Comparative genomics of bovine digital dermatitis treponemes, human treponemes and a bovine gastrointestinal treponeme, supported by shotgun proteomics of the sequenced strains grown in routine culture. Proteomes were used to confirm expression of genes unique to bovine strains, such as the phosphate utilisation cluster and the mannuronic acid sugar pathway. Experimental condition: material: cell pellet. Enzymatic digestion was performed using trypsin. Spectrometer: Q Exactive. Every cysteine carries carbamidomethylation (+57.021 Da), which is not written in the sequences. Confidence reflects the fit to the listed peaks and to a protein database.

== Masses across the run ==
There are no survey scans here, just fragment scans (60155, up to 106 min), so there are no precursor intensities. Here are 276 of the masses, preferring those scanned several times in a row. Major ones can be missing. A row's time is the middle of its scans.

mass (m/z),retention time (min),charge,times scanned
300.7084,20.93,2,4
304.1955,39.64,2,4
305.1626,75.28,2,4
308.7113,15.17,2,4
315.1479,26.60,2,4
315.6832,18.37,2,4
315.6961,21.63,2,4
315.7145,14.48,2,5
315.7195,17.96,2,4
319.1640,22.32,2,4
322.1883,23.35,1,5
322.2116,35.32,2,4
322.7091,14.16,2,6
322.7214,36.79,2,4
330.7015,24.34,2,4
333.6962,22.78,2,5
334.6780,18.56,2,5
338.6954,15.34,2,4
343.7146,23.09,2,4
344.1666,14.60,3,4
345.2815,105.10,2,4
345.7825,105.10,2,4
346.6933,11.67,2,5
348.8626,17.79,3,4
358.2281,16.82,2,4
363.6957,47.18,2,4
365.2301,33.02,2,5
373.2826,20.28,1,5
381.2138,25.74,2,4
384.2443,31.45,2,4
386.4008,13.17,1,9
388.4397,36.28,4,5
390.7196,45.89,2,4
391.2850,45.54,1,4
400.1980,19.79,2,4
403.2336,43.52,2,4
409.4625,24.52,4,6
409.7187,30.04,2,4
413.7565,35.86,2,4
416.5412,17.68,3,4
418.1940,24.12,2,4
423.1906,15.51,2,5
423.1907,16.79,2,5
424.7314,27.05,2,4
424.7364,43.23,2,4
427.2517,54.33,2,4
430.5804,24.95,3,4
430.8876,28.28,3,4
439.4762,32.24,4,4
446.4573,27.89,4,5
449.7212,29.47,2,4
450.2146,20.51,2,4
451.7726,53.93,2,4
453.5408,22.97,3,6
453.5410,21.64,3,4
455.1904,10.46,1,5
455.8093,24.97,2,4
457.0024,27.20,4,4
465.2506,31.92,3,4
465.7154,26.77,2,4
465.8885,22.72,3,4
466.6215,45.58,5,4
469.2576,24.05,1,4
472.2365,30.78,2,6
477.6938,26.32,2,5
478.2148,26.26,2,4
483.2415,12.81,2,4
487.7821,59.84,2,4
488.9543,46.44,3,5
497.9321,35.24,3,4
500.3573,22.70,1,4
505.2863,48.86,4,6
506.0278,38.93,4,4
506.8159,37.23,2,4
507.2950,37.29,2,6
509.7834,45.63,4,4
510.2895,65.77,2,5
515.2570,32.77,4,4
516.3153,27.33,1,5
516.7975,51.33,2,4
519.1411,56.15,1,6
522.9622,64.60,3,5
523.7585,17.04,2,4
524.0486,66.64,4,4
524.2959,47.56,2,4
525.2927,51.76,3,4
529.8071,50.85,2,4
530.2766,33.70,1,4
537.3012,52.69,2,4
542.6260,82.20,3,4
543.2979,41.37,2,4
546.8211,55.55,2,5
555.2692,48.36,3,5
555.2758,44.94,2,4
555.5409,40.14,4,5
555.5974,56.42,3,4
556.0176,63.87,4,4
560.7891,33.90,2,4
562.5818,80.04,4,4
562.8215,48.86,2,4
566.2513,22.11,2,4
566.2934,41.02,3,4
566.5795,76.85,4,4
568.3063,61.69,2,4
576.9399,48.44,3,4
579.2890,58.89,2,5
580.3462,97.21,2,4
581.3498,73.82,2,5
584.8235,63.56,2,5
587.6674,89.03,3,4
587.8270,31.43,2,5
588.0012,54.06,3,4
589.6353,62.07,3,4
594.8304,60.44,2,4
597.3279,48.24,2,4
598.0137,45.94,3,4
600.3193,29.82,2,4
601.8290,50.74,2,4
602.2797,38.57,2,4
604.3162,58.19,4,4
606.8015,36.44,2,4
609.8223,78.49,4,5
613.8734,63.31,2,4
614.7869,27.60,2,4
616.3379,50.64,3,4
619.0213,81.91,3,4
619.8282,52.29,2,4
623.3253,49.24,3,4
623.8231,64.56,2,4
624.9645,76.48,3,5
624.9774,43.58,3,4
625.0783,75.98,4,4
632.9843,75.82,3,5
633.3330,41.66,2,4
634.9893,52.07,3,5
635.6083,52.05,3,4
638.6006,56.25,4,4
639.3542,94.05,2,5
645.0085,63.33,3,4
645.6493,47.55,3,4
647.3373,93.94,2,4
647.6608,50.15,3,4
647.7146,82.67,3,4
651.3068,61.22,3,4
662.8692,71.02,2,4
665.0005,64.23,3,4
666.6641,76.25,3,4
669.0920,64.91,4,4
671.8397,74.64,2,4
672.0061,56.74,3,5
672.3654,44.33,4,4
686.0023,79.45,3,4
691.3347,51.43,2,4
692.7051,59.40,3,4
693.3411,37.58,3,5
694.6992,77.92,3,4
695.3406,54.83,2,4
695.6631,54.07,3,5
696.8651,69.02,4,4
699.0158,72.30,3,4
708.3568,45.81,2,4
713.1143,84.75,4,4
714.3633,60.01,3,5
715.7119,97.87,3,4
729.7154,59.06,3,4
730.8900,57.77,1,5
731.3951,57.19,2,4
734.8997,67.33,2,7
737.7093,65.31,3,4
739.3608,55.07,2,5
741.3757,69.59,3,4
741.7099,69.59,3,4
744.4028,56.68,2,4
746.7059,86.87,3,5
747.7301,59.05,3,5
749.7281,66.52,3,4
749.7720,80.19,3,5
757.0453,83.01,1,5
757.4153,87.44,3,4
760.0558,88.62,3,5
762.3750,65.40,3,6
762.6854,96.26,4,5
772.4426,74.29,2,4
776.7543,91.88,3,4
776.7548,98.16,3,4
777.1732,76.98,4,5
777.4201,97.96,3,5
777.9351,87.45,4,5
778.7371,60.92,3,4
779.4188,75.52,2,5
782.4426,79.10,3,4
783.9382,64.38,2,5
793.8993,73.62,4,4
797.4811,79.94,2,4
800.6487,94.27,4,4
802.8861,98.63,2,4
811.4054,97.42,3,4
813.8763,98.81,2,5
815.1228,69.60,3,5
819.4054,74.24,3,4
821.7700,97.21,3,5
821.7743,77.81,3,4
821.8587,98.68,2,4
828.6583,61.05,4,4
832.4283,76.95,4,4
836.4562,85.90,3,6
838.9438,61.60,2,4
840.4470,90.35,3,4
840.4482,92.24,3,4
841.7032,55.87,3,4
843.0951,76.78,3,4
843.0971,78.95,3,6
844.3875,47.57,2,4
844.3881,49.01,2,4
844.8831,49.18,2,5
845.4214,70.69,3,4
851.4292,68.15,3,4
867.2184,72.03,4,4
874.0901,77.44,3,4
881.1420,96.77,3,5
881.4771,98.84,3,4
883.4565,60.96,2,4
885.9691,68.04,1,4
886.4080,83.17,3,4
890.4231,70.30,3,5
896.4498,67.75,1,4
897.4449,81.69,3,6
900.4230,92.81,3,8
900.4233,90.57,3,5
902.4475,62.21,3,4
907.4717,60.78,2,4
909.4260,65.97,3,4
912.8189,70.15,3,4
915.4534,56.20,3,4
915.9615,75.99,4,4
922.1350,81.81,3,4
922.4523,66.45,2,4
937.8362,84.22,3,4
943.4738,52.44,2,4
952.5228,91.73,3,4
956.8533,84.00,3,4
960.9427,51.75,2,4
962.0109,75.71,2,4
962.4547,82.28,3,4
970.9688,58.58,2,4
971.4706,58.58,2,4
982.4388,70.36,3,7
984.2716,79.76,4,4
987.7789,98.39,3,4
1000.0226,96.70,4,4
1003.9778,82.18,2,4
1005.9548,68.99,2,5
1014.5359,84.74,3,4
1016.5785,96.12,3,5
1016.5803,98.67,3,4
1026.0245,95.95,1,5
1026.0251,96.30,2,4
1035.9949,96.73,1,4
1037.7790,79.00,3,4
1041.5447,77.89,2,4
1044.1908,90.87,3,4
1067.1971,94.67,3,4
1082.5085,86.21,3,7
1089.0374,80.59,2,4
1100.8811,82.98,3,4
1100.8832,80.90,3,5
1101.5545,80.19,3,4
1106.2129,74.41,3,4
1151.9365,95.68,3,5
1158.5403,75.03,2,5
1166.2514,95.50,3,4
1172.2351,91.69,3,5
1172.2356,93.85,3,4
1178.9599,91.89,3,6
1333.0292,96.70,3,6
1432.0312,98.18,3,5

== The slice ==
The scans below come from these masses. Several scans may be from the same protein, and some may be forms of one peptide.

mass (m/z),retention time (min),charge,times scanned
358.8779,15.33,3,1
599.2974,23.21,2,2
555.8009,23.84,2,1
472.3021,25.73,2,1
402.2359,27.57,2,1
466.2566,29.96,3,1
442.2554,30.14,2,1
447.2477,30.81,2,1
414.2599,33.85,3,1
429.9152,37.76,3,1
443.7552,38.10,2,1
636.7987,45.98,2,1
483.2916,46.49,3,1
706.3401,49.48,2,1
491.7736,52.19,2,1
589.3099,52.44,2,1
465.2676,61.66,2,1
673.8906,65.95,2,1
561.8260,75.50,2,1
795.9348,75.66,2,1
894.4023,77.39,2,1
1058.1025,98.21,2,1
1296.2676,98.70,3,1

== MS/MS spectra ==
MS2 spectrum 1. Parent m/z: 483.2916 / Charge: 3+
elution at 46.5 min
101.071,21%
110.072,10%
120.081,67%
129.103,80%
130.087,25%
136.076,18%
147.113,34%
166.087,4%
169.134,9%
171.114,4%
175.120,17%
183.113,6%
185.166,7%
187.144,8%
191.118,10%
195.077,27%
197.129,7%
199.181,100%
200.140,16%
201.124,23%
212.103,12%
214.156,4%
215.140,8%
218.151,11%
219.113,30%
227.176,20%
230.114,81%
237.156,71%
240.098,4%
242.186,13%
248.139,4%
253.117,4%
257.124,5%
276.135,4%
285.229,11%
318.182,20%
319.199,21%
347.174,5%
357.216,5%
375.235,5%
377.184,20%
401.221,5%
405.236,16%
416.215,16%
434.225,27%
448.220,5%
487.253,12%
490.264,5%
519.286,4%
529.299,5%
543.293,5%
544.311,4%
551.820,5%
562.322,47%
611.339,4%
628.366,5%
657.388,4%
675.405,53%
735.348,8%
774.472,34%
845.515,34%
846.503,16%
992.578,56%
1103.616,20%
Peak identities: 147.113 = y1; 218.151 = y2; 319.199 = y3; 434.225 = y4; 562.322 = y5; 675.405 = y6; 774.472 = y7; 845.515 = y8; 992.578 = y9; 227.176 = b2; 129.103 = y1-H2O; 130.087 = y1-NH3; 200.140 = y2-H2O; 201.124 = y2-NH3; 416.215 = y4-H2O; 544.311 = y5-H2O; 657.388 = y6-H2O; 1103.616 = y10-NH3; 551.820 = y10-H2O²⁺; 199.181 = a2; 171.114 = int. AV; 187.144 = int. LT-CO; 191.118 = int. FA-CO; 197.129 = int. LT-H2O; 212.103 = int. TQ-H2O; 215.140 = int. LT; 219.113 = int. FA; 230.114 = int. TQ; 242.186 = int. IK; 248.139 = int. QF-CO; 276.135 = int. QF; 318.182 = int. FAV; 347.174 = int. QFA; 357.216 = int. IKD; 377.184 = int. TQF; 448.220 = int. TQFA; 490.264 = int. LTQF; 101.071 = Q immonium; 120.081 = F immonium
Rank 1: LLTQFAVIKDTAK
Confidence: firm, 99%
From: site-specific DNA-methyltransferase (adenine-specific) (FUT82_09290, A0AAE6M8B1, Treponema phagedenis)

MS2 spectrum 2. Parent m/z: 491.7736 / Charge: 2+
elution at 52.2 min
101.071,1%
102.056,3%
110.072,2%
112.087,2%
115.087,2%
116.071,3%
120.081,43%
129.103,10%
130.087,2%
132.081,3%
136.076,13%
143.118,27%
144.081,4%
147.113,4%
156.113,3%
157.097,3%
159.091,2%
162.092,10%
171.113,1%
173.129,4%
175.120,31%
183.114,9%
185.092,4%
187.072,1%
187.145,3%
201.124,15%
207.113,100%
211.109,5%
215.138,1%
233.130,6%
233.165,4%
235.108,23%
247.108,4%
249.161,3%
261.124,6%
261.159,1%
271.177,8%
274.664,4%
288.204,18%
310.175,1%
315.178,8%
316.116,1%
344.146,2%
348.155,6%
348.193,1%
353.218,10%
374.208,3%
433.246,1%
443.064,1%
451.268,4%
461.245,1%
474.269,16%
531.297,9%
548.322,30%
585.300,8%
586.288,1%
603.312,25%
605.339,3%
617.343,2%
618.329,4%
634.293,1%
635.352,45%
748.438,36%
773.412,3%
Peak identities: 175.120 = y1; 288.204 = y2; 451.268 = y3; 548.322 = y4; 274.664 = y4²⁺; 635.352 = y5; 748.438 = y6; 235.108 = b2; 348.193 = b3; 271.177 = y2-NH3; 531.297 = y4-NH3; 617.343 = y5-H2O; 618.329 = y5-NH3; 207.113 = a2; 157.097 = int. SP-CO; 173.129 = int. IS-CO; 183.114 = int. IS-H2O; 185.092 = int. SP; 201.124 = int. IS; 233.130 = int. PY-CO; 233.165 = int. FI-CO; 261.124 = int. PY; 261.159 = int. FI; 348.155 = int. SPY; 374.208 = int. PYL; 112.087 = R-NH3 immonium; 120.081 = F immonium; 136.076 = Y immonium
Rank 1: SFISPYLR
Confidence: firm, 99%
From: Glycosyltransferase (FUT82_06645, A0A0B7GTH7, Treponema phagedenis)

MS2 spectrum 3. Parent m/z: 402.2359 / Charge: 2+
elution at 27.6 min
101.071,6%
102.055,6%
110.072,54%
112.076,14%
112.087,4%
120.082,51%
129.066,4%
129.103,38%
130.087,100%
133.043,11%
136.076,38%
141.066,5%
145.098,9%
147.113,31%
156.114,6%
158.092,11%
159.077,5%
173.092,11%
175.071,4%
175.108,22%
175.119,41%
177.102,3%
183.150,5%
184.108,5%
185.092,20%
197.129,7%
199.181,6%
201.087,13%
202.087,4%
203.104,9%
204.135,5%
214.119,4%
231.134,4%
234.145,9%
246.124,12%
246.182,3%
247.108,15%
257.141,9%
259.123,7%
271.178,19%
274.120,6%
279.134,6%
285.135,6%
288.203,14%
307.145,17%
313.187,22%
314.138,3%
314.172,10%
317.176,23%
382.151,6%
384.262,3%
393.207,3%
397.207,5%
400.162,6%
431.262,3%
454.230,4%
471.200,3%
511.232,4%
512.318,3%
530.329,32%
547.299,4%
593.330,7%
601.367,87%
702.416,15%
Peak identities: 175.119 = y1; 288.203 = y2; 530.329 = y4; 601.367 = y5; 702.416 = y6; 203.104 = b2; 158.092 = y1-NH3; 271.178 = y2-NH3; 384.262 = y3-NH3; 512.318 = y4-H2O; 185.092 = b2-H2O; 175.108 = a2; 314.172 = int. AEI; 102.055 = E immonium; 112.087 = R-NH3 immonium
Rank 1: TTAEILR
Confidence: firm, 99%
From: site-specific DNA-methyltransferase (adenine-specific) (FUT82_09290, A0AAE6M8B1, Treponema phagedenis)

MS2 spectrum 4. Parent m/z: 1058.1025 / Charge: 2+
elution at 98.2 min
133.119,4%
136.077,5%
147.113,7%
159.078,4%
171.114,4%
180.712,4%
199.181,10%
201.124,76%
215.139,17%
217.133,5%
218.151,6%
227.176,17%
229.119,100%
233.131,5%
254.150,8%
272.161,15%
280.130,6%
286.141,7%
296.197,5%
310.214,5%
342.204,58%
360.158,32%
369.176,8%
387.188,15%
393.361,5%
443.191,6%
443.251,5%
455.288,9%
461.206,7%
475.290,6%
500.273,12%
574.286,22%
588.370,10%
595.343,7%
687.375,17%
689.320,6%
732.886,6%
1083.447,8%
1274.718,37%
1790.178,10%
Peak identities: 147.113 = y1; 218.151 = y2; 475.290 = y5; 588.370 = y6; 229.119 = b2; 342.204 = b3; 455.288 = b4; 595.343 = b6-H2O; 201.124 = a2; 159.078 = int. TG; 171.114 = int. GL; 199.181 = int. II-CO; 215.139 = int. LT; 227.176 = int. II; 254.150 = int. LTG-H2O; 272.161 = int. LTG; 286.141 = int. GLD; 360.158 = int. DPF; 387.188 = int. TGLD; 443.251 = int. DTLI; 461.206 = int. PFDT; 574.286 = int. PFDTL; 687.375 = int. PFDTLI
Rank 1: DIILTGLDPFDTLILSAVAK
Confidence: good, 90%
From: Helicase XPB/Ssl2 N-terminal domain-containing protein (FUT82_11575, A0AAE6IUR6, Treponema phagedenis)

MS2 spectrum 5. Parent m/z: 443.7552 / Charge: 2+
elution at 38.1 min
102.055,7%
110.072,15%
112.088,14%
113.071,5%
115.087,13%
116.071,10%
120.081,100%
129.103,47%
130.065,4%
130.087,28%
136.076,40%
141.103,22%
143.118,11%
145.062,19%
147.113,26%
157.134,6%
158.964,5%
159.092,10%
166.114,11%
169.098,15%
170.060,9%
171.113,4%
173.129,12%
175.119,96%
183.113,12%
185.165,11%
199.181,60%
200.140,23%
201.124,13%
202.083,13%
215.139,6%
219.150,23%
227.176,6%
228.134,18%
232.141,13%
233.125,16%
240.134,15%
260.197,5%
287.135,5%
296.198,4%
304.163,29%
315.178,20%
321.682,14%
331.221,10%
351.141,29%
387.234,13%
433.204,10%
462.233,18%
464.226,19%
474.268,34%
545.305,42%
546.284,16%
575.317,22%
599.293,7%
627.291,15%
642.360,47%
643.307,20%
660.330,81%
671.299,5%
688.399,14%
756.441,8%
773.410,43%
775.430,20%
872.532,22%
Peak identities: 175.119 = y1; 304.163 = y2; 433.204 = y3; 546.284 = y4; 660.330 = y5; 773.410 = y6; 227.176 = b2; 287.135 = y2-NH3; 643.307 = y5-NH3; 199.181 = a2; 102.055 = E immonium; 112.088 = R-NH3 immonium
Rank 1: LLNLEER
Confidence: firm, 99%
From: Helicase XPB/Ssl2 N-terminal domain-containing protein (FUT82_11575, A0AAE6IUR6, Treponema phagedenis)

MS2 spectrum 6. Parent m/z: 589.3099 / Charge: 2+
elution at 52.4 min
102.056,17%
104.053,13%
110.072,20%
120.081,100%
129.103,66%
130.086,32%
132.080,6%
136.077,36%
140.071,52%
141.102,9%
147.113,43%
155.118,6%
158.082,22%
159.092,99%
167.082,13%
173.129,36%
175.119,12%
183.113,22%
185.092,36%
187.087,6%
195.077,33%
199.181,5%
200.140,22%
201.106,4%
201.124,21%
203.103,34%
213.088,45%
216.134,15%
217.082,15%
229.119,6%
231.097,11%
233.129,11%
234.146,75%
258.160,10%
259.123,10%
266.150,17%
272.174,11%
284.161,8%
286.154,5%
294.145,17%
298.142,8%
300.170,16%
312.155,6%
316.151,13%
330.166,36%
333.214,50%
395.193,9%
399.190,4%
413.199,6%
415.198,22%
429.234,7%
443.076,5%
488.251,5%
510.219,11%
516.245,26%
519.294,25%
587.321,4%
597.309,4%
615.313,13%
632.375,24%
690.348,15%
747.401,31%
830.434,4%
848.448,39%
Peak identities: 147.113 = y1; 234.146 = y2; 333.214 = y3; 519.294 = y4; 632.375 = y5; 747.401 = y6; 848.448 = y7; 231.097 = b2; 330.166 = b3; 129.103 = y1-H2O; 130.086 = y1-NH3; 216.134 = y2-H2O; 830.434 = y7-H2O; 213.088 = b2-H2O; 312.155 = b3-H2O; 413.199 = b4-H2O; 102.056 = a1; 203.103 = a2; 173.129 = int. TV-CO; 183.113 = int. TV-H2O; 201.124 = int. TV; 217.082 = int. TD; 229.119 = int. DL; 258.160 = int. WV-CO; 272.174 = int. LW-CO; 286.154 = int. WV; 300.170 = int. LW; 316.151 = int. VTD; 415.198 = int. DLW; 429.234 = int. VTDL; 516.245 = int. TDLW; 159.092 = W immonium
Rank 1: ETVTDLWVSK
Confidence: firm, 99%
From: site-specific DNA-methyltransferase (adenine-specific) (FUT82_09290, A0AAE6M8B1, Treponema phagedenis)

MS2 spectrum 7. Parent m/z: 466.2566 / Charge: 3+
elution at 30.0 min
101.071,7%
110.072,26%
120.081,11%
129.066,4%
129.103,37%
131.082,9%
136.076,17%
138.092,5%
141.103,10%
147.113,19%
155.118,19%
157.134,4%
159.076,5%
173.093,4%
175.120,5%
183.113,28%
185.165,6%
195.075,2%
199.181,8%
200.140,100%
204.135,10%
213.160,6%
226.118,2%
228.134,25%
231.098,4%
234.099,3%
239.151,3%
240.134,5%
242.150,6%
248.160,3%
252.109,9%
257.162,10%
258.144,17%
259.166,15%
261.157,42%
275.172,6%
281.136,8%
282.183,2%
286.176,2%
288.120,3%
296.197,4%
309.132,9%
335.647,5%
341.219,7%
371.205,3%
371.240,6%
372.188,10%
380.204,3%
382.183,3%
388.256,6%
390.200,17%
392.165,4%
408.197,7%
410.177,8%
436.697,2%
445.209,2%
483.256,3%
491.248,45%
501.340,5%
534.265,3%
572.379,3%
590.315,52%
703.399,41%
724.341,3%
Peak identities: 147.113 = y1; 275.172 = y2; 138.092 = y2²⁺; 388.256 = y3; 501.340 = y4; 572.379 = y5; 159.076 = b2; 410.177 = b5; 724.341 = b9; 129.103 = y1-H2O; 257.162 = y2-H2O; 258.144 = y2-NH3; 392.165 = b5-H2O; 131.082 = a2; 382.183 = a5; 101.071 = Q immonium; 110.072 = H immonium
Rank 1: TGGGHVSGATALLQK
Confidence: firm, 99%
From: Glycosyltransferase (FUT82_06645, A0A0B7GTH7, Treponema phagedenis)
Probable co-eluting peptide: NLIVTEGGK/2 at m/z 465.77, with 204.135 = y2; 228.134 = b2; 261.157 = y3; 341.219 = b3; 390.200 = y4; 491.248 = y5; 590.315 = y6; 703.399 = y7

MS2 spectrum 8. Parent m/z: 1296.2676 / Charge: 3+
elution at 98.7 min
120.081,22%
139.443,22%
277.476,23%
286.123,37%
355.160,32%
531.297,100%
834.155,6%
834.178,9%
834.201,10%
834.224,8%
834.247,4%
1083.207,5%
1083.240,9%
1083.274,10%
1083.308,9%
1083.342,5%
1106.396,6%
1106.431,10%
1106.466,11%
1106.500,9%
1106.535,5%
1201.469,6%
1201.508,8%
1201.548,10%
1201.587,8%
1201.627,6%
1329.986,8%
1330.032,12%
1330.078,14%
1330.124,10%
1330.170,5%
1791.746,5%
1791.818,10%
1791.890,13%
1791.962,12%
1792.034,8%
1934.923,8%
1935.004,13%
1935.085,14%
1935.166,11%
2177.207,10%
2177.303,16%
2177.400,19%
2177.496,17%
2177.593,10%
Peak identities: -
Rank 1: no reliable match

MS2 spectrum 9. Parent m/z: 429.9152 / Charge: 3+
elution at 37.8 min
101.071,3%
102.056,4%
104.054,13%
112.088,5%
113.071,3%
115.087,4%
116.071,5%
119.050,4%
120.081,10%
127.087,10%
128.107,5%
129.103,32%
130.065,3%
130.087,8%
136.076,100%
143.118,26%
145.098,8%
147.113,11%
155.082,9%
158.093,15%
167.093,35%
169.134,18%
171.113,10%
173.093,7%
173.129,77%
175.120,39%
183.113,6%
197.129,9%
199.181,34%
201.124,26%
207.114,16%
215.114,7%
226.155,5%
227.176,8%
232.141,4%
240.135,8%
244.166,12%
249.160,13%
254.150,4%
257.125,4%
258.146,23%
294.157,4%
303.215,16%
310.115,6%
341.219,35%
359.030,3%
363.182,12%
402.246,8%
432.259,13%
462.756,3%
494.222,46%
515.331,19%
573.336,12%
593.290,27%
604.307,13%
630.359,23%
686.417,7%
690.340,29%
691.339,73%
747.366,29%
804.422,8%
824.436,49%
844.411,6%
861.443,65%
Peak identities: 175.120 = y1; 303.215 = y2; 432.259 = y3; 604.307 = y5; 691.339 = y6; 804.422 = y7; 861.443 = y8; 227.176 = b2; 158.093 = y1-NH3; 844.411 = y8-NH3; 199.181 = a2; 240.135 = int. SIG-H2O; 258.146 = int. SIG; 102.056 = E immonium; 112.088 = R-NH3 immonium
Rank 1: ILSIGISGDEKR
Confidence: firm, 99%
From: site-specific DNA-methyltransferase (adenine-specific) (FUT82_09290, A0AAE6M8B1, Treponema phagedenis)
Probable co-eluting peptide: IGPVMMGR/2 at m/z 430.73, with 171.113 = b2; 232.141 = y2; 363.182 = y3; 494.222 = y4; 593.290 = y5; 690.340 = y6; 747.366 = y7

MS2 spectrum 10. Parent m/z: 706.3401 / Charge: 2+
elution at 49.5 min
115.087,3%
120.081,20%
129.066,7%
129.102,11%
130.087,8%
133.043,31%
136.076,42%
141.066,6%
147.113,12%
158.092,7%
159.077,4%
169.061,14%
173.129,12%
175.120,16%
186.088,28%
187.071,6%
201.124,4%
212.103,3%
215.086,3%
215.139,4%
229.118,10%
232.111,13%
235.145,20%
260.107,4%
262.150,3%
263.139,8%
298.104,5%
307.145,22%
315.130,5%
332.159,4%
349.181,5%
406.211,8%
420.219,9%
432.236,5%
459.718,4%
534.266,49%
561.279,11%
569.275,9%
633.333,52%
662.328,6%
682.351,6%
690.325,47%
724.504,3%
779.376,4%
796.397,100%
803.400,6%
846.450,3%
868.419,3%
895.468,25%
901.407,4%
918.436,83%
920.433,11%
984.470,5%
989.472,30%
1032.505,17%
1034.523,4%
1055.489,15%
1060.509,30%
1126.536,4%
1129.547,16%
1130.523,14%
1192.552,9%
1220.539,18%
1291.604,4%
Peak identities: 147.113 = y1; 307.145 = y2; 406.211 = y3; 569.275 = y4; 682.351 = y5; 984.470 = y8; 186.088 = b2; 315.130 = b3; 129.102 = y1-H2O; 130.087 = y1-NH3; 169.061 = b2-NH3; 298.104 = b3-NH3; 158.092 = a2; 133.043 = C(cam) immonium; 136.076 = Y immonium
Rank 1: GQELGNMLYVCK
Confidence: fair, 75%
Also possible: GQELGMNLYVCK - speculative, 20%
From: Glycosyltransferase (FUT82_06645, A0A0B7GTH7, Treponema phagedenis), if the peptide is right
Probable co-eluting peptide: RFQEEIDAACVYVNASSR/3 at m/z 705.67, with 175.120 = y1; 262.150 = y2; 349.181 = y3; 420.219 = y4; 432.236 = b3; 534.266 = y5; 561.279 = b4; 633.333 = y6; 690.325 = b5; 796.397 = y7; 803.400 = b6; 895.468 = y8; 918.436 = b7; 989.472 = b8; 1055.489 = y9; 1060.509 = b9; 1126.536 = y10; 1220.539 = b10

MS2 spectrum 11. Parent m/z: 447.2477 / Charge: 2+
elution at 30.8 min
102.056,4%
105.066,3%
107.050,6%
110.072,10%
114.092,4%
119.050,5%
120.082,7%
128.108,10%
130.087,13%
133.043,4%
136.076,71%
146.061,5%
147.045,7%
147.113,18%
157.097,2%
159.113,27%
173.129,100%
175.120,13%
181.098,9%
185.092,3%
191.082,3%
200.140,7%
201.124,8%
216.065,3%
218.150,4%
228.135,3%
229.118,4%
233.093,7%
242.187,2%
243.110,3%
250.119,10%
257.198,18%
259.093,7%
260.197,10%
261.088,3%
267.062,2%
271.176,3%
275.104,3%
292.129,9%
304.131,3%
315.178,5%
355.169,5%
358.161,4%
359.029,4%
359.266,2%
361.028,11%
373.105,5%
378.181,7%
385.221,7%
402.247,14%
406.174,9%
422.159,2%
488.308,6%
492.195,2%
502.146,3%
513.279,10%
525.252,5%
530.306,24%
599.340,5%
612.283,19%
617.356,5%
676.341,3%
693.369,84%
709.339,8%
Peak identities: 175.120 = y1; 402.247 = y3; 530.306 = y4; 693.369 = y5; 201.124 = b2; 271.176 = y2-NH3; 385.221 = y3-NH3; 513.279 = y4-NH3; 676.341 = y5-NH3; 173.129 = a2; 200.140 = int. NI-CO; 228.135 = int. NI; 243.110 = int. QN; 292.129 = int. YQ; 406.174 = int. YQN; 136.076 = Y immonium
Rank 1: SIYQNIR
Confidence: good, 95%
From: site-specific DNA-methyltransferase (adenine-specific) (FUT82_09290, A0AAE6M8B1, Treponema phagedenis)
Probable co-eluting peptide: SVPSFCAK/2 at m/z 448.22, with 147.113 = y1; 218.150 = y2; 378.181 = y3; 525.252 = y4; 612.283 = y5; 709.339 = y6

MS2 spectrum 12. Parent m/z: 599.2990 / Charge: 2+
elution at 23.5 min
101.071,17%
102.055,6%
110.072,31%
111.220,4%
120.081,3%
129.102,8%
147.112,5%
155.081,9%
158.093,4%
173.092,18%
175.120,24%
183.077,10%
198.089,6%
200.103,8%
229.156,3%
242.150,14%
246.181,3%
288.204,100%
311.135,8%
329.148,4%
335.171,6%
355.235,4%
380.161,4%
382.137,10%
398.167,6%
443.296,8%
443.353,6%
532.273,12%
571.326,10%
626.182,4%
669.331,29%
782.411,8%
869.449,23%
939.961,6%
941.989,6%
Peak identities: 175.120 = y1; 288.204 = y2; 532.273 = y4; 669.331 = y5; 335.171 = y5²⁺; 782.411 = y6; 869.449 = y7; 329.148 = b3; 158.093 = y1-NH3; 183.077 = b2-H2O; 311.135 = b3-H2O; 398.167 = b4-H2O; 102.055 = a1; 173.092 = a2; 200.103 = int. AQ; 382.137 = int. HED; 101.071 = Q immonium; 110.072 = H immonium
Rank 1: EAQSLHEDLR
Confidence: firm, 99%
From: site-specific DNA-methyltransferase (adenine-specific) (FUT82_09290, A0AAE6M8B1, Treponema phagedenis)

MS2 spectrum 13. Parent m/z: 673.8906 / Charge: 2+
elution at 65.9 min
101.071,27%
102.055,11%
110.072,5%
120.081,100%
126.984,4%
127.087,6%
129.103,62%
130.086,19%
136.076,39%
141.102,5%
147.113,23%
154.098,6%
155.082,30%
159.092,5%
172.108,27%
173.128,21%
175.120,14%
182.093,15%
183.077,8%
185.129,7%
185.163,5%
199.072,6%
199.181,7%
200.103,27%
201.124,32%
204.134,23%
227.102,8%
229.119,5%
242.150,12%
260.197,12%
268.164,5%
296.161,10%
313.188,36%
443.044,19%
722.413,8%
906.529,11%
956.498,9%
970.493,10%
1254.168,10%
Peak identities: 147.113 = y1; 260.197 = y2; 722.413 = y6; 906.529 = y8; 200.103 = b2; 313.188 = b3; 129.103 = y1-H2O; 130.086 = y1-NH3; 182.093 = b2-H2O; 183.077 = b2-NH3; 296.161 = b3-NH3; 970.493 = b9-H2O; 101.071 = a1; 172.108 = a2; 173.128 = int. LS-CO; 185.129 = int. AL; 201.124 = int. LS; 242.150 = int. LQ; 102.055 = E immonium; 120.081 = F immonium
Rank 1: QALQALSEFVLK
Confidence: firm, 99%
From: Cyclic nucleotide-binding domain protein (TPHV1_20169, A0A0B7GVP9, Treponema phagedenis)

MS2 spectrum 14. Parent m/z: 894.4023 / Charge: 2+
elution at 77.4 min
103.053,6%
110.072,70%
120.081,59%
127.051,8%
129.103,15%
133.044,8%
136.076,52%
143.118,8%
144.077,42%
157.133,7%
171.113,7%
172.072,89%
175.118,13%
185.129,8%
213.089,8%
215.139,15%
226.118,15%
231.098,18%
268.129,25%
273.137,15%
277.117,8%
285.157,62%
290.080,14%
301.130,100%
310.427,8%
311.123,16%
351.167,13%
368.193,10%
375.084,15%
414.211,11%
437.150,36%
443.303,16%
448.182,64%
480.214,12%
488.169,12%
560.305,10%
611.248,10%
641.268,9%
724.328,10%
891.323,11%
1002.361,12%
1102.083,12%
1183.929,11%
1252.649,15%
Peak identities: 311.123 = y2; 448.182 = y3; 611.248 = y4; 724.328 = y5; 172.072 = b2; 285.157 = b3; 268.129 = b3-NH3; 368.193 = b4-H2O; 144.077 = a2; 143.118 = int. GL-CO; 171.113 = int. GL; 213.089 = int. TE-H2O; 215.139 = int. LT; 231.098 = int. TE; 273.137 = int. YH-CO; 277.117 = int. EF; 290.080 = int. CE; 301.130 = int. YH; 414.211 = int. IYH; 437.150 = int. CEF; 110.072 = H immonium; 120.081 = F immonium; 133.044 = C(cam) immonium; 136.076 = Y immonium
Rank 1: NGLTEICEFIYHYE
Confidence: good, 90%
From: Glycosyltransferase (FUT82_06645, A0A0B7GTH7, Treponema phagedenis)

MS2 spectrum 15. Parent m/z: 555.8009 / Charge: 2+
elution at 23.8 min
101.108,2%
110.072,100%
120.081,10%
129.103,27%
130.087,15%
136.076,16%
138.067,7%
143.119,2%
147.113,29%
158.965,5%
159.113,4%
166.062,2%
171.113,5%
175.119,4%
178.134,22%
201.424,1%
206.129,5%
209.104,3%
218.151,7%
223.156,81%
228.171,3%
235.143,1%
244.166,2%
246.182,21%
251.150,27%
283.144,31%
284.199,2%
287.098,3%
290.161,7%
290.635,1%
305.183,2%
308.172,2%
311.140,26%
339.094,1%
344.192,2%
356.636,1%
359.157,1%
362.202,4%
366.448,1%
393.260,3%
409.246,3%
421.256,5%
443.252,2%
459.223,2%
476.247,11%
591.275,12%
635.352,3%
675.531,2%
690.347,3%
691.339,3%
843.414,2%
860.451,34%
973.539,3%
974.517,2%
Peak identities: 147.113 = y1; 218.151 = y2; 305.183 = y3; 362.202 = y4; 476.247 = y5; 591.275 = y6; 690.347 = y7; 860.451 = y9; 973.539 = y10; 251.150 = b2; 308.172 = b3; 421.256 = b4; 635.352 = b6; 129.103 = y1-H2O; 130.087 = y1-NH3; 344.192 = y4-H2O; 459.223 = y5-NH3; 843.414 = y9-NH3; 290.161 = b3-H2O; 223.156 = a2; 393.260 = a4; 143.119 = int. IG-CO; 171.113 = int. IG; 284.199 = int. IGL; 287.098 = int. DNG; 101.108 = K immonium; 110.072 = H immonium
Rank 1: HIGLVDNGSAK
Confidence: firm, 99%
From: site-specific DNA-methyltransferase (adenine-specific) (FUT82_09290, A0AAE6M8B1, Treponema phagedenis)

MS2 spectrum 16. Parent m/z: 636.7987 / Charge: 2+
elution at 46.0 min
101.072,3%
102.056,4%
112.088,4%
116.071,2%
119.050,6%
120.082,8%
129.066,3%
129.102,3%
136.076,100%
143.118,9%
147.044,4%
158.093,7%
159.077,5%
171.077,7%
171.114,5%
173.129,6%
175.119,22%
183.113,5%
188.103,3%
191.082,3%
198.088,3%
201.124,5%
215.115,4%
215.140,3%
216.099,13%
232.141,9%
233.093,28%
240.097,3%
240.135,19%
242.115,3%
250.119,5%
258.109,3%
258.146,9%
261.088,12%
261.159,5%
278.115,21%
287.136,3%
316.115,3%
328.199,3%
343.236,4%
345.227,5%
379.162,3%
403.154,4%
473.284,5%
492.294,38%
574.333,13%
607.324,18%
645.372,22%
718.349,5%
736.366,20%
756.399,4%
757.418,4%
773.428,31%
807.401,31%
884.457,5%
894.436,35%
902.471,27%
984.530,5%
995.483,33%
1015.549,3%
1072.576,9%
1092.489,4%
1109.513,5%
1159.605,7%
Peak identities: 175.119 = y1; 232.141 = y2; 345.227 = y3; 492.294 = y4; 607.324 = y5; 736.366 = y6; 807.401 = y7; 894.436 = y8; 995.483 = y9; 278.115 = b2; 379.162 = b3; 158.093 = y1-NH3; 215.115 = y2-NH3; 328.199 = y3-NH3; 718.349 = y6-H2O; 1092.489 = y10-NH3; 261.088 = b2-NH3; 250.119 = a2; 143.118 = int. LG-CO; 159.077 = int. SA; 171.114 = int. LG; 188.103 = int. NT-CO; 198.088 = int. NT-H2O; 216.099 = int. NT; 261.159 = int. FL; 316.115 = int. AED; 102.056 = E immonium; 112.088 = R-NH3 immonium; 120.082 = F immonium; 136.076 = Y immonium
Rank 1: YNTSAEDFLGR
Confidence: firm, 99%
From: site-specific DNA-methyltransferase (adenine-specific) (FUT82_09290, A0AAE6M8B1, Treponema phagedenis)
Probable co-eluting peptide: LSGLEQATNALR/2 at m/z 636.85, with 201.124 = b2; 258.146 = b3; 473.284 = y4; 574.333 = y5; 645.372 = y6; 773.428 = y7; 902.471 = y8; 1015.549 = y9; 1072.576 = y10; 1159.605 = y11

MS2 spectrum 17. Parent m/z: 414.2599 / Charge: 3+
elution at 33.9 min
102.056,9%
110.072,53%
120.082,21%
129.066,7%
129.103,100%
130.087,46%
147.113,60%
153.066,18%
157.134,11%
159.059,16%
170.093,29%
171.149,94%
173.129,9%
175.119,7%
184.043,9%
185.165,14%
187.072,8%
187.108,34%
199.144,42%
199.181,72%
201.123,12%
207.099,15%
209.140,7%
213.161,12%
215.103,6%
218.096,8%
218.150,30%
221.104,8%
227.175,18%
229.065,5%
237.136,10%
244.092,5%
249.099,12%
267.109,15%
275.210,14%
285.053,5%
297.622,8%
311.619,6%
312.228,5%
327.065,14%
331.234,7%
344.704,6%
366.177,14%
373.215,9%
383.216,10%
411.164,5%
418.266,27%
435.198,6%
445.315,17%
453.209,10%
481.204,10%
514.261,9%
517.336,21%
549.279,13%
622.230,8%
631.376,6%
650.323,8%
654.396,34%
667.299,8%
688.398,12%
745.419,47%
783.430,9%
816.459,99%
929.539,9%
Peak identities: 147.113 = y1; 275.210 = y2; 445.315 = y4; 631.376 = y6; 688.398 = y7; 344.704 = y7²⁺; 745.419 = y8; 373.215 = y8²⁺; 816.459 = y9; 929.539 = y10; 199.144 = b2; 312.228 = b3; 129.103 = y1-H2O; 130.087 = y1-NH3; 171.149 = a2; 244.092 = int. GGE; 102.056 = E immonium
Rank 1: VVLIAGGGEGLKK
Confidence: firm, 99%
From: Glycosyltransferase (FUT82_06645, A0A0B7GTH7, Treponema phagedenis)
Probable co-eluting peptide: NMDVEHVSLAK/3 at m/z 414.88, with 218.150 = y2; 331.234 = y3; 418.266 = y4; 517.336 = y5; 654.396 = y6

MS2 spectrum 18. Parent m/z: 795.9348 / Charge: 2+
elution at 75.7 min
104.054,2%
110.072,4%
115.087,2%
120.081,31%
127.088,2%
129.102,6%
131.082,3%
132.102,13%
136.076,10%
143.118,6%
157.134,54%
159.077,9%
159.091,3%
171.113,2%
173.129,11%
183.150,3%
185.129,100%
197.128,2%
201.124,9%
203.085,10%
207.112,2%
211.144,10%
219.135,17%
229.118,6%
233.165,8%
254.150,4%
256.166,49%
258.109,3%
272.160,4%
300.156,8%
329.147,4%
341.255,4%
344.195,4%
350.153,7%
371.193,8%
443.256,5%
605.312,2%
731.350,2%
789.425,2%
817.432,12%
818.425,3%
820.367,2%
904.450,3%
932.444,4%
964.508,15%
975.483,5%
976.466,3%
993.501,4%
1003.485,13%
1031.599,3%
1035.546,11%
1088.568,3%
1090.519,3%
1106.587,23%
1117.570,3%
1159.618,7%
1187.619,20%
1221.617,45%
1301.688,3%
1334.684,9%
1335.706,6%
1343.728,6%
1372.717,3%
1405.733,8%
Peak identities: -
Rank 1: unidentified
Several fragments fit a peptide of similar m/z: IAAIDAAFREELASL/2 at m/z 795.43, with 132.102 = y1; 185.129 = b2; 219.135 = y2; 256.166 = b3; 964.508 = y8; 1035.546 = y9; 1106.587 = y10; 1221.617 = y11; 1405.733 = y13

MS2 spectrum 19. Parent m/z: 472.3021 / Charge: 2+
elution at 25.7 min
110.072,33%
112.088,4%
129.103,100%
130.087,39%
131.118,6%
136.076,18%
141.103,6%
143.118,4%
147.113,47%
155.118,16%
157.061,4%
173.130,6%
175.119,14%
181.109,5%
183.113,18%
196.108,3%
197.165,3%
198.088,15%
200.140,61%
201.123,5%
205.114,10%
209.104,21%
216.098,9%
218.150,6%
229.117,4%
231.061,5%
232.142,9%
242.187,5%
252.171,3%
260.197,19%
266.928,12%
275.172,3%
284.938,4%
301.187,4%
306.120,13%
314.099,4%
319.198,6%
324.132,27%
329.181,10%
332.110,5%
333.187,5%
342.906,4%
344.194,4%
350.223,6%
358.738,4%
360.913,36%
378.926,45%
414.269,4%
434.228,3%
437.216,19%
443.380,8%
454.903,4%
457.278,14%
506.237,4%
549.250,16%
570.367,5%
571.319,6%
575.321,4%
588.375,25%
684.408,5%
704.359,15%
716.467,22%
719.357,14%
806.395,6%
Peak identities: 147.113 = y1; 260.197 = y2; 588.375 = y5; 716.467 = y6; 358.738 = y6²⁺; 457.278 = b4; 571.319 = b5; 684.408 = b6; 129.103 = y1-H2O; 130.087 = y1-NH3; 242.187 = y2-H2O; 570.367 = y5-H2O; 350.223 = y6-NH3²⁺; 200.140 = a2; 329.181 = int. TNI; 344.194 = int. KTN
Rank 1: NIKTNILK
Confidence: good, 85%
Also possible: NLKGSALLK - speculative, 10%
From: site-specific DNA-methyltransferase (adenine-specific) (FUT82_09290, A0AAE6M8B1, Treponema phagedenis)
Probable co-eluting peptide: HADISSSGLDDTAK/3 at m/z 472.89, with 209.104 = b2; 218.150 = y2; 319.198 = y3; 324.132 = b3; 434.228 = y4; 437.216 = b4; 549.250 = y5; 719.357 = y7; 806.395 = y8

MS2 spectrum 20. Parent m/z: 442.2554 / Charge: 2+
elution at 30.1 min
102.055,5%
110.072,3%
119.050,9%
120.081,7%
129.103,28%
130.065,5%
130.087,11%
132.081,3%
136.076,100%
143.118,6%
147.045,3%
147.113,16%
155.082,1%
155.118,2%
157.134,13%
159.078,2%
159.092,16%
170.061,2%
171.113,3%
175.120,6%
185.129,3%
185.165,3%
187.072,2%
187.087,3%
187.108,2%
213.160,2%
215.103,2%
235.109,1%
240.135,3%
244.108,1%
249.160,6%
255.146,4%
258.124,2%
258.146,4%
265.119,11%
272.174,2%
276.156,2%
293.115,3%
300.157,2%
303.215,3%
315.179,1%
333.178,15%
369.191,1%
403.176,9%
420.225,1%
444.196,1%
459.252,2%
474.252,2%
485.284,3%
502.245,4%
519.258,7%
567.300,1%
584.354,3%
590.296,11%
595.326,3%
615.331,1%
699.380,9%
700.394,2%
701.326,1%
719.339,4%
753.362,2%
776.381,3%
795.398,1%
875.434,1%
Peak identities: 175.120 = y1; 272.174 = y2; 485.284 = y4; 584.354 = y5; 699.380 = y6; 185.129 = b2; 300.157 = b3; 255.146 = y2-NH3; 369.191 = y3-NH3; 157.134 = a2
Rank 1: AIDVVNPR
Confidence: good, 90%
From: Glycosyltransferase (FUT82_06645, A0A0B7GTH7, Treponema phagedenis)
Probable co-eluting peptide: YEAWGEK/2 at m/z 441.71, with 147.113 = y1; 276.156 = y2; 293.115 = b2; 333.178 = y3; 519.258 = y4; 590.296 = y5; 719.339 = y6

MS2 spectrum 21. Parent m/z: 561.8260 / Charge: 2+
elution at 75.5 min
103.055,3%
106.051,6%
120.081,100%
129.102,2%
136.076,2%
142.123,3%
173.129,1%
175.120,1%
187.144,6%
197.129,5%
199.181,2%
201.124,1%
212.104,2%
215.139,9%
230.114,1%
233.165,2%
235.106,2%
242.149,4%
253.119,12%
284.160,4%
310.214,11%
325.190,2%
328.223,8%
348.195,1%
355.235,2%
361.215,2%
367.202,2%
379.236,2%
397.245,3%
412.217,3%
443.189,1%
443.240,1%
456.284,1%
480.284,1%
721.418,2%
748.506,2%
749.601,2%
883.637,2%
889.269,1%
Peak identities: 106.051 = y1; 253.119 = y2; 215.139 = b2; 328.223 = b3; 235.106 = y2-H2O; 348.195 = y3-H2O; 197.129 = b2-H2O; 310.214 = b3-H2O; 187.144 = a2; 173.129 = int. SI-CO; 201.124 = int. SI; 212.104 = int. QT-H2O; 230.114 = int. QT; 242.149 = int. LQ; 355.235 = int. LLQ; 456.284 = int. TLLQ; 120.081 = F immonium
Rank 1: ITLLQTSIFS
Confidence: good, 90%
From: Helicase XPB/Ssl2 N-terminal domain-containing protein (FUT82_11575, A0AAE6IUR6, Treponema phagedenis)

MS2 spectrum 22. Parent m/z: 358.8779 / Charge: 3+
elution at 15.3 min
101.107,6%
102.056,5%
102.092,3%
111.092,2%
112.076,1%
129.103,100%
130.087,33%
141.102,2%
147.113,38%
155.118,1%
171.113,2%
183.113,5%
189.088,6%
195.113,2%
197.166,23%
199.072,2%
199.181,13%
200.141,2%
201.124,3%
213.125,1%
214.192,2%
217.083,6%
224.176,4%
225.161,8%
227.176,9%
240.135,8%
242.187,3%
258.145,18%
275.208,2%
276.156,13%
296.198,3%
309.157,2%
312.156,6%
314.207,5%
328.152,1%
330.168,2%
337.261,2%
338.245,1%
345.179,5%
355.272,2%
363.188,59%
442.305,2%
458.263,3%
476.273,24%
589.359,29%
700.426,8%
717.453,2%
Peak identities: 147.113 = y1; 276.156 = y2; 363.188 = y3; 476.273 = y4; 589.359 = y5; 129.103 = y1-H2O; 130.087 = y1-NH3; 258.145 = y2-H2O; 345.179 = y3-H2O; 458.263 = y4-H2O; 183.113 = int. SI-H2O; 189.088 = int. ES-CO; 199.072 = int. ES-H2O; 199.181 = int. IL-CO; 201.124 = int. SI; 217.083 = int. ES; 227.176 = int. IL; 296.198 = int. SIL-H2O; 312.156 = int. ESI-H2O; 314.207 = int. SIL; 330.168 = int. ESI; 101.107 = K immonium; 102.056 = E immonium
Rank 1: IRESILSEK
Confidence: tentative, 40%
Also possible: IRESILESK - speculative, 35%; another sequence or form - speculative, 25%

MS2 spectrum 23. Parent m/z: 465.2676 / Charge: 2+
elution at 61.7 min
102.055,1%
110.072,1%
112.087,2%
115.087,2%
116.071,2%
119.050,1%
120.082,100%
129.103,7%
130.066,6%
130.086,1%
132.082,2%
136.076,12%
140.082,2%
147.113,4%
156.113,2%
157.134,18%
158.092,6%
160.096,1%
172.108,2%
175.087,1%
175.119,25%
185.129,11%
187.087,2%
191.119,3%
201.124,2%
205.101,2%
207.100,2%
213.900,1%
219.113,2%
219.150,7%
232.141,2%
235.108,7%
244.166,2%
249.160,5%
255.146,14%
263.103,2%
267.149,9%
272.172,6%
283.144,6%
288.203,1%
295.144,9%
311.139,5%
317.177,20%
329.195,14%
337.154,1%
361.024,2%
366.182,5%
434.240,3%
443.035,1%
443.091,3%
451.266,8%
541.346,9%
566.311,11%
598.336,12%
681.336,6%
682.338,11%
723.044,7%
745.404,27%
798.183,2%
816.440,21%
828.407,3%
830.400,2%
Peak identities: 175.119 = y1; 288.203 = y2; 451.266 = y3; 598.336 = y4; 745.404 = y5; 816.440 = y6; 185.129 = b2; 158.092 = y1-NH3; 434.240 = y3-NH3; 157.134 = a2; 191.119 = int. AF-CO; 219.113 = int. AF; 267.149 = int. FF-CO; 283.144 = int. FY-CO; 295.144 = int. FF; 311.139 = int. FY; 366.182 = int. AFF; 112.087 = R-NH3 immonium; 120.082 = F immonium; 136.076 = Y immonium
Rank 1: IAFFYLR
Confidence: firm, 99%
From: Glycosyltransferase (FUT82_06645, A0A0B7GTH7, Treponema phagedenis)

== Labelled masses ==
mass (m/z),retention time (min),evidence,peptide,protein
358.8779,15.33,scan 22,IRESILSEK (only a guess),-
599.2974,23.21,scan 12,EAQSLHEDLR,site-specific DNA-methyltransferase (adenine-specific) (A0AAE6M8B1)
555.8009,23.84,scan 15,HIGLVDNGSAK,site-specific DNA-methyltransferase (adenine-specific) (A0AAE6M8B1)
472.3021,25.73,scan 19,NIKTNILK,site-specific DNA-methyltransferase (adenine-specific) (A0AAE6M8B1)
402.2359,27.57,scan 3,TTAEILR,site-specific DNA-methyltransferase (adenine-specific) (A0AAE6M8B1)
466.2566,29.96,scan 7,TGGGHVSGATALLQK,Glycosyltransferase (A0A0B7GTH7)
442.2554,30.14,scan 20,AIDVVNPR,Glycosyltransferase (A0A0B7GTH7)
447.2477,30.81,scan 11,SIYQNIR,site-specific DNA-methyltransferase (adenine-specific) (A0AAE6M8B1)
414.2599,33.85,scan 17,VVLIAGGGEGLKK,Glycosyltransferase (A0A0B7GTH7)
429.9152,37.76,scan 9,ILSIGISGDEKR,site-specific DNA-methyltransferase (adenine-specific) (A0AAE6M8B1)
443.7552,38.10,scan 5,LLNLEER,Helicase XPB/Ssl2 N-terminal domain-containing protein (A0AAE6IUR6)
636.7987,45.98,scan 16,YNTSAEDFLGR,site-specific DNA-methyltransferase (adenine-specific) (A0AAE6M8B1)
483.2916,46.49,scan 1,LLTQFAVIKDTAK,site-specific DNA-methyltransferase (adenine-specific) (A0AAE6M8B1)
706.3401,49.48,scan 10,GQELGNMLYVCK (uncertain),"Glycosyltransferase (A0A0B7GTH7), if the peptide is right"
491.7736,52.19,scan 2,SFISPYLR,Glycosyltransferase (A0A0B7GTH7)
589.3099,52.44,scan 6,ETVTDLWVSK,site-specific DNA-methyltransferase (adenine-specific) (A0AAE6M8B1)
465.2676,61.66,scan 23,IAFFYLR,Glycosyltransferase (A0A0B7GTH7)
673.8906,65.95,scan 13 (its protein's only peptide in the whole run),QALQALSEFVLK,Cyclic nucleotide-binding domain protein (A0A0B7GVP9) (rests on one peptide)
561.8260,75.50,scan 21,ITLLQTSIFS,Helicase XPB/Ssl2 N-terminal domain-containing protein (A0AAE6IUR6)
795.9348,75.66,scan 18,unlabelled,-
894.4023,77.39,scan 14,NGLTEICEFIYHYE,Glycosyltransferase (A0A0B7GTH7)
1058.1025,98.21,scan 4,DIILTGLDPFDTLILSAVAK,Helicase XPB/Ssl2 N-terminal domain-containing protein (A0AAE6IUR6)
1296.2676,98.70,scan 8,unlabelled,-

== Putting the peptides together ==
- Scans 1, 3, 6, 9, 11, 12, 15, 16 and 19: 9 peptides of site-specific DNA-methyltransferase (adenine-specific) (FUT82_09290, A0AAE6M8B1, Treponema phagedenis). These scans cover residues 5-14, 113-124, 173-189, 257-269, 292-309, 487-494 and 548-558 of its 661 residues.
- Scans 2, 7, 14, 17, 20 and 23: 6 peptides of Glycosyltransferase (FUT82_06645, A0A0B7GTH7, Treponema phagedenis). These scans cover residues 5-26, 91-98, 123-130, 211-223 and 364-377 of its 377 residues. Scan 10 may belong here too.
- Scans 4, 5 and 21: 3 peptides of Helicase XPB/Ssl2 N-terminal domain-containing protein (FUT82_11575, A0AAE6IUR6, Treponema phagedenis). These scans cover residues 56-75, 101-107 and 673-682 of its 682 residues.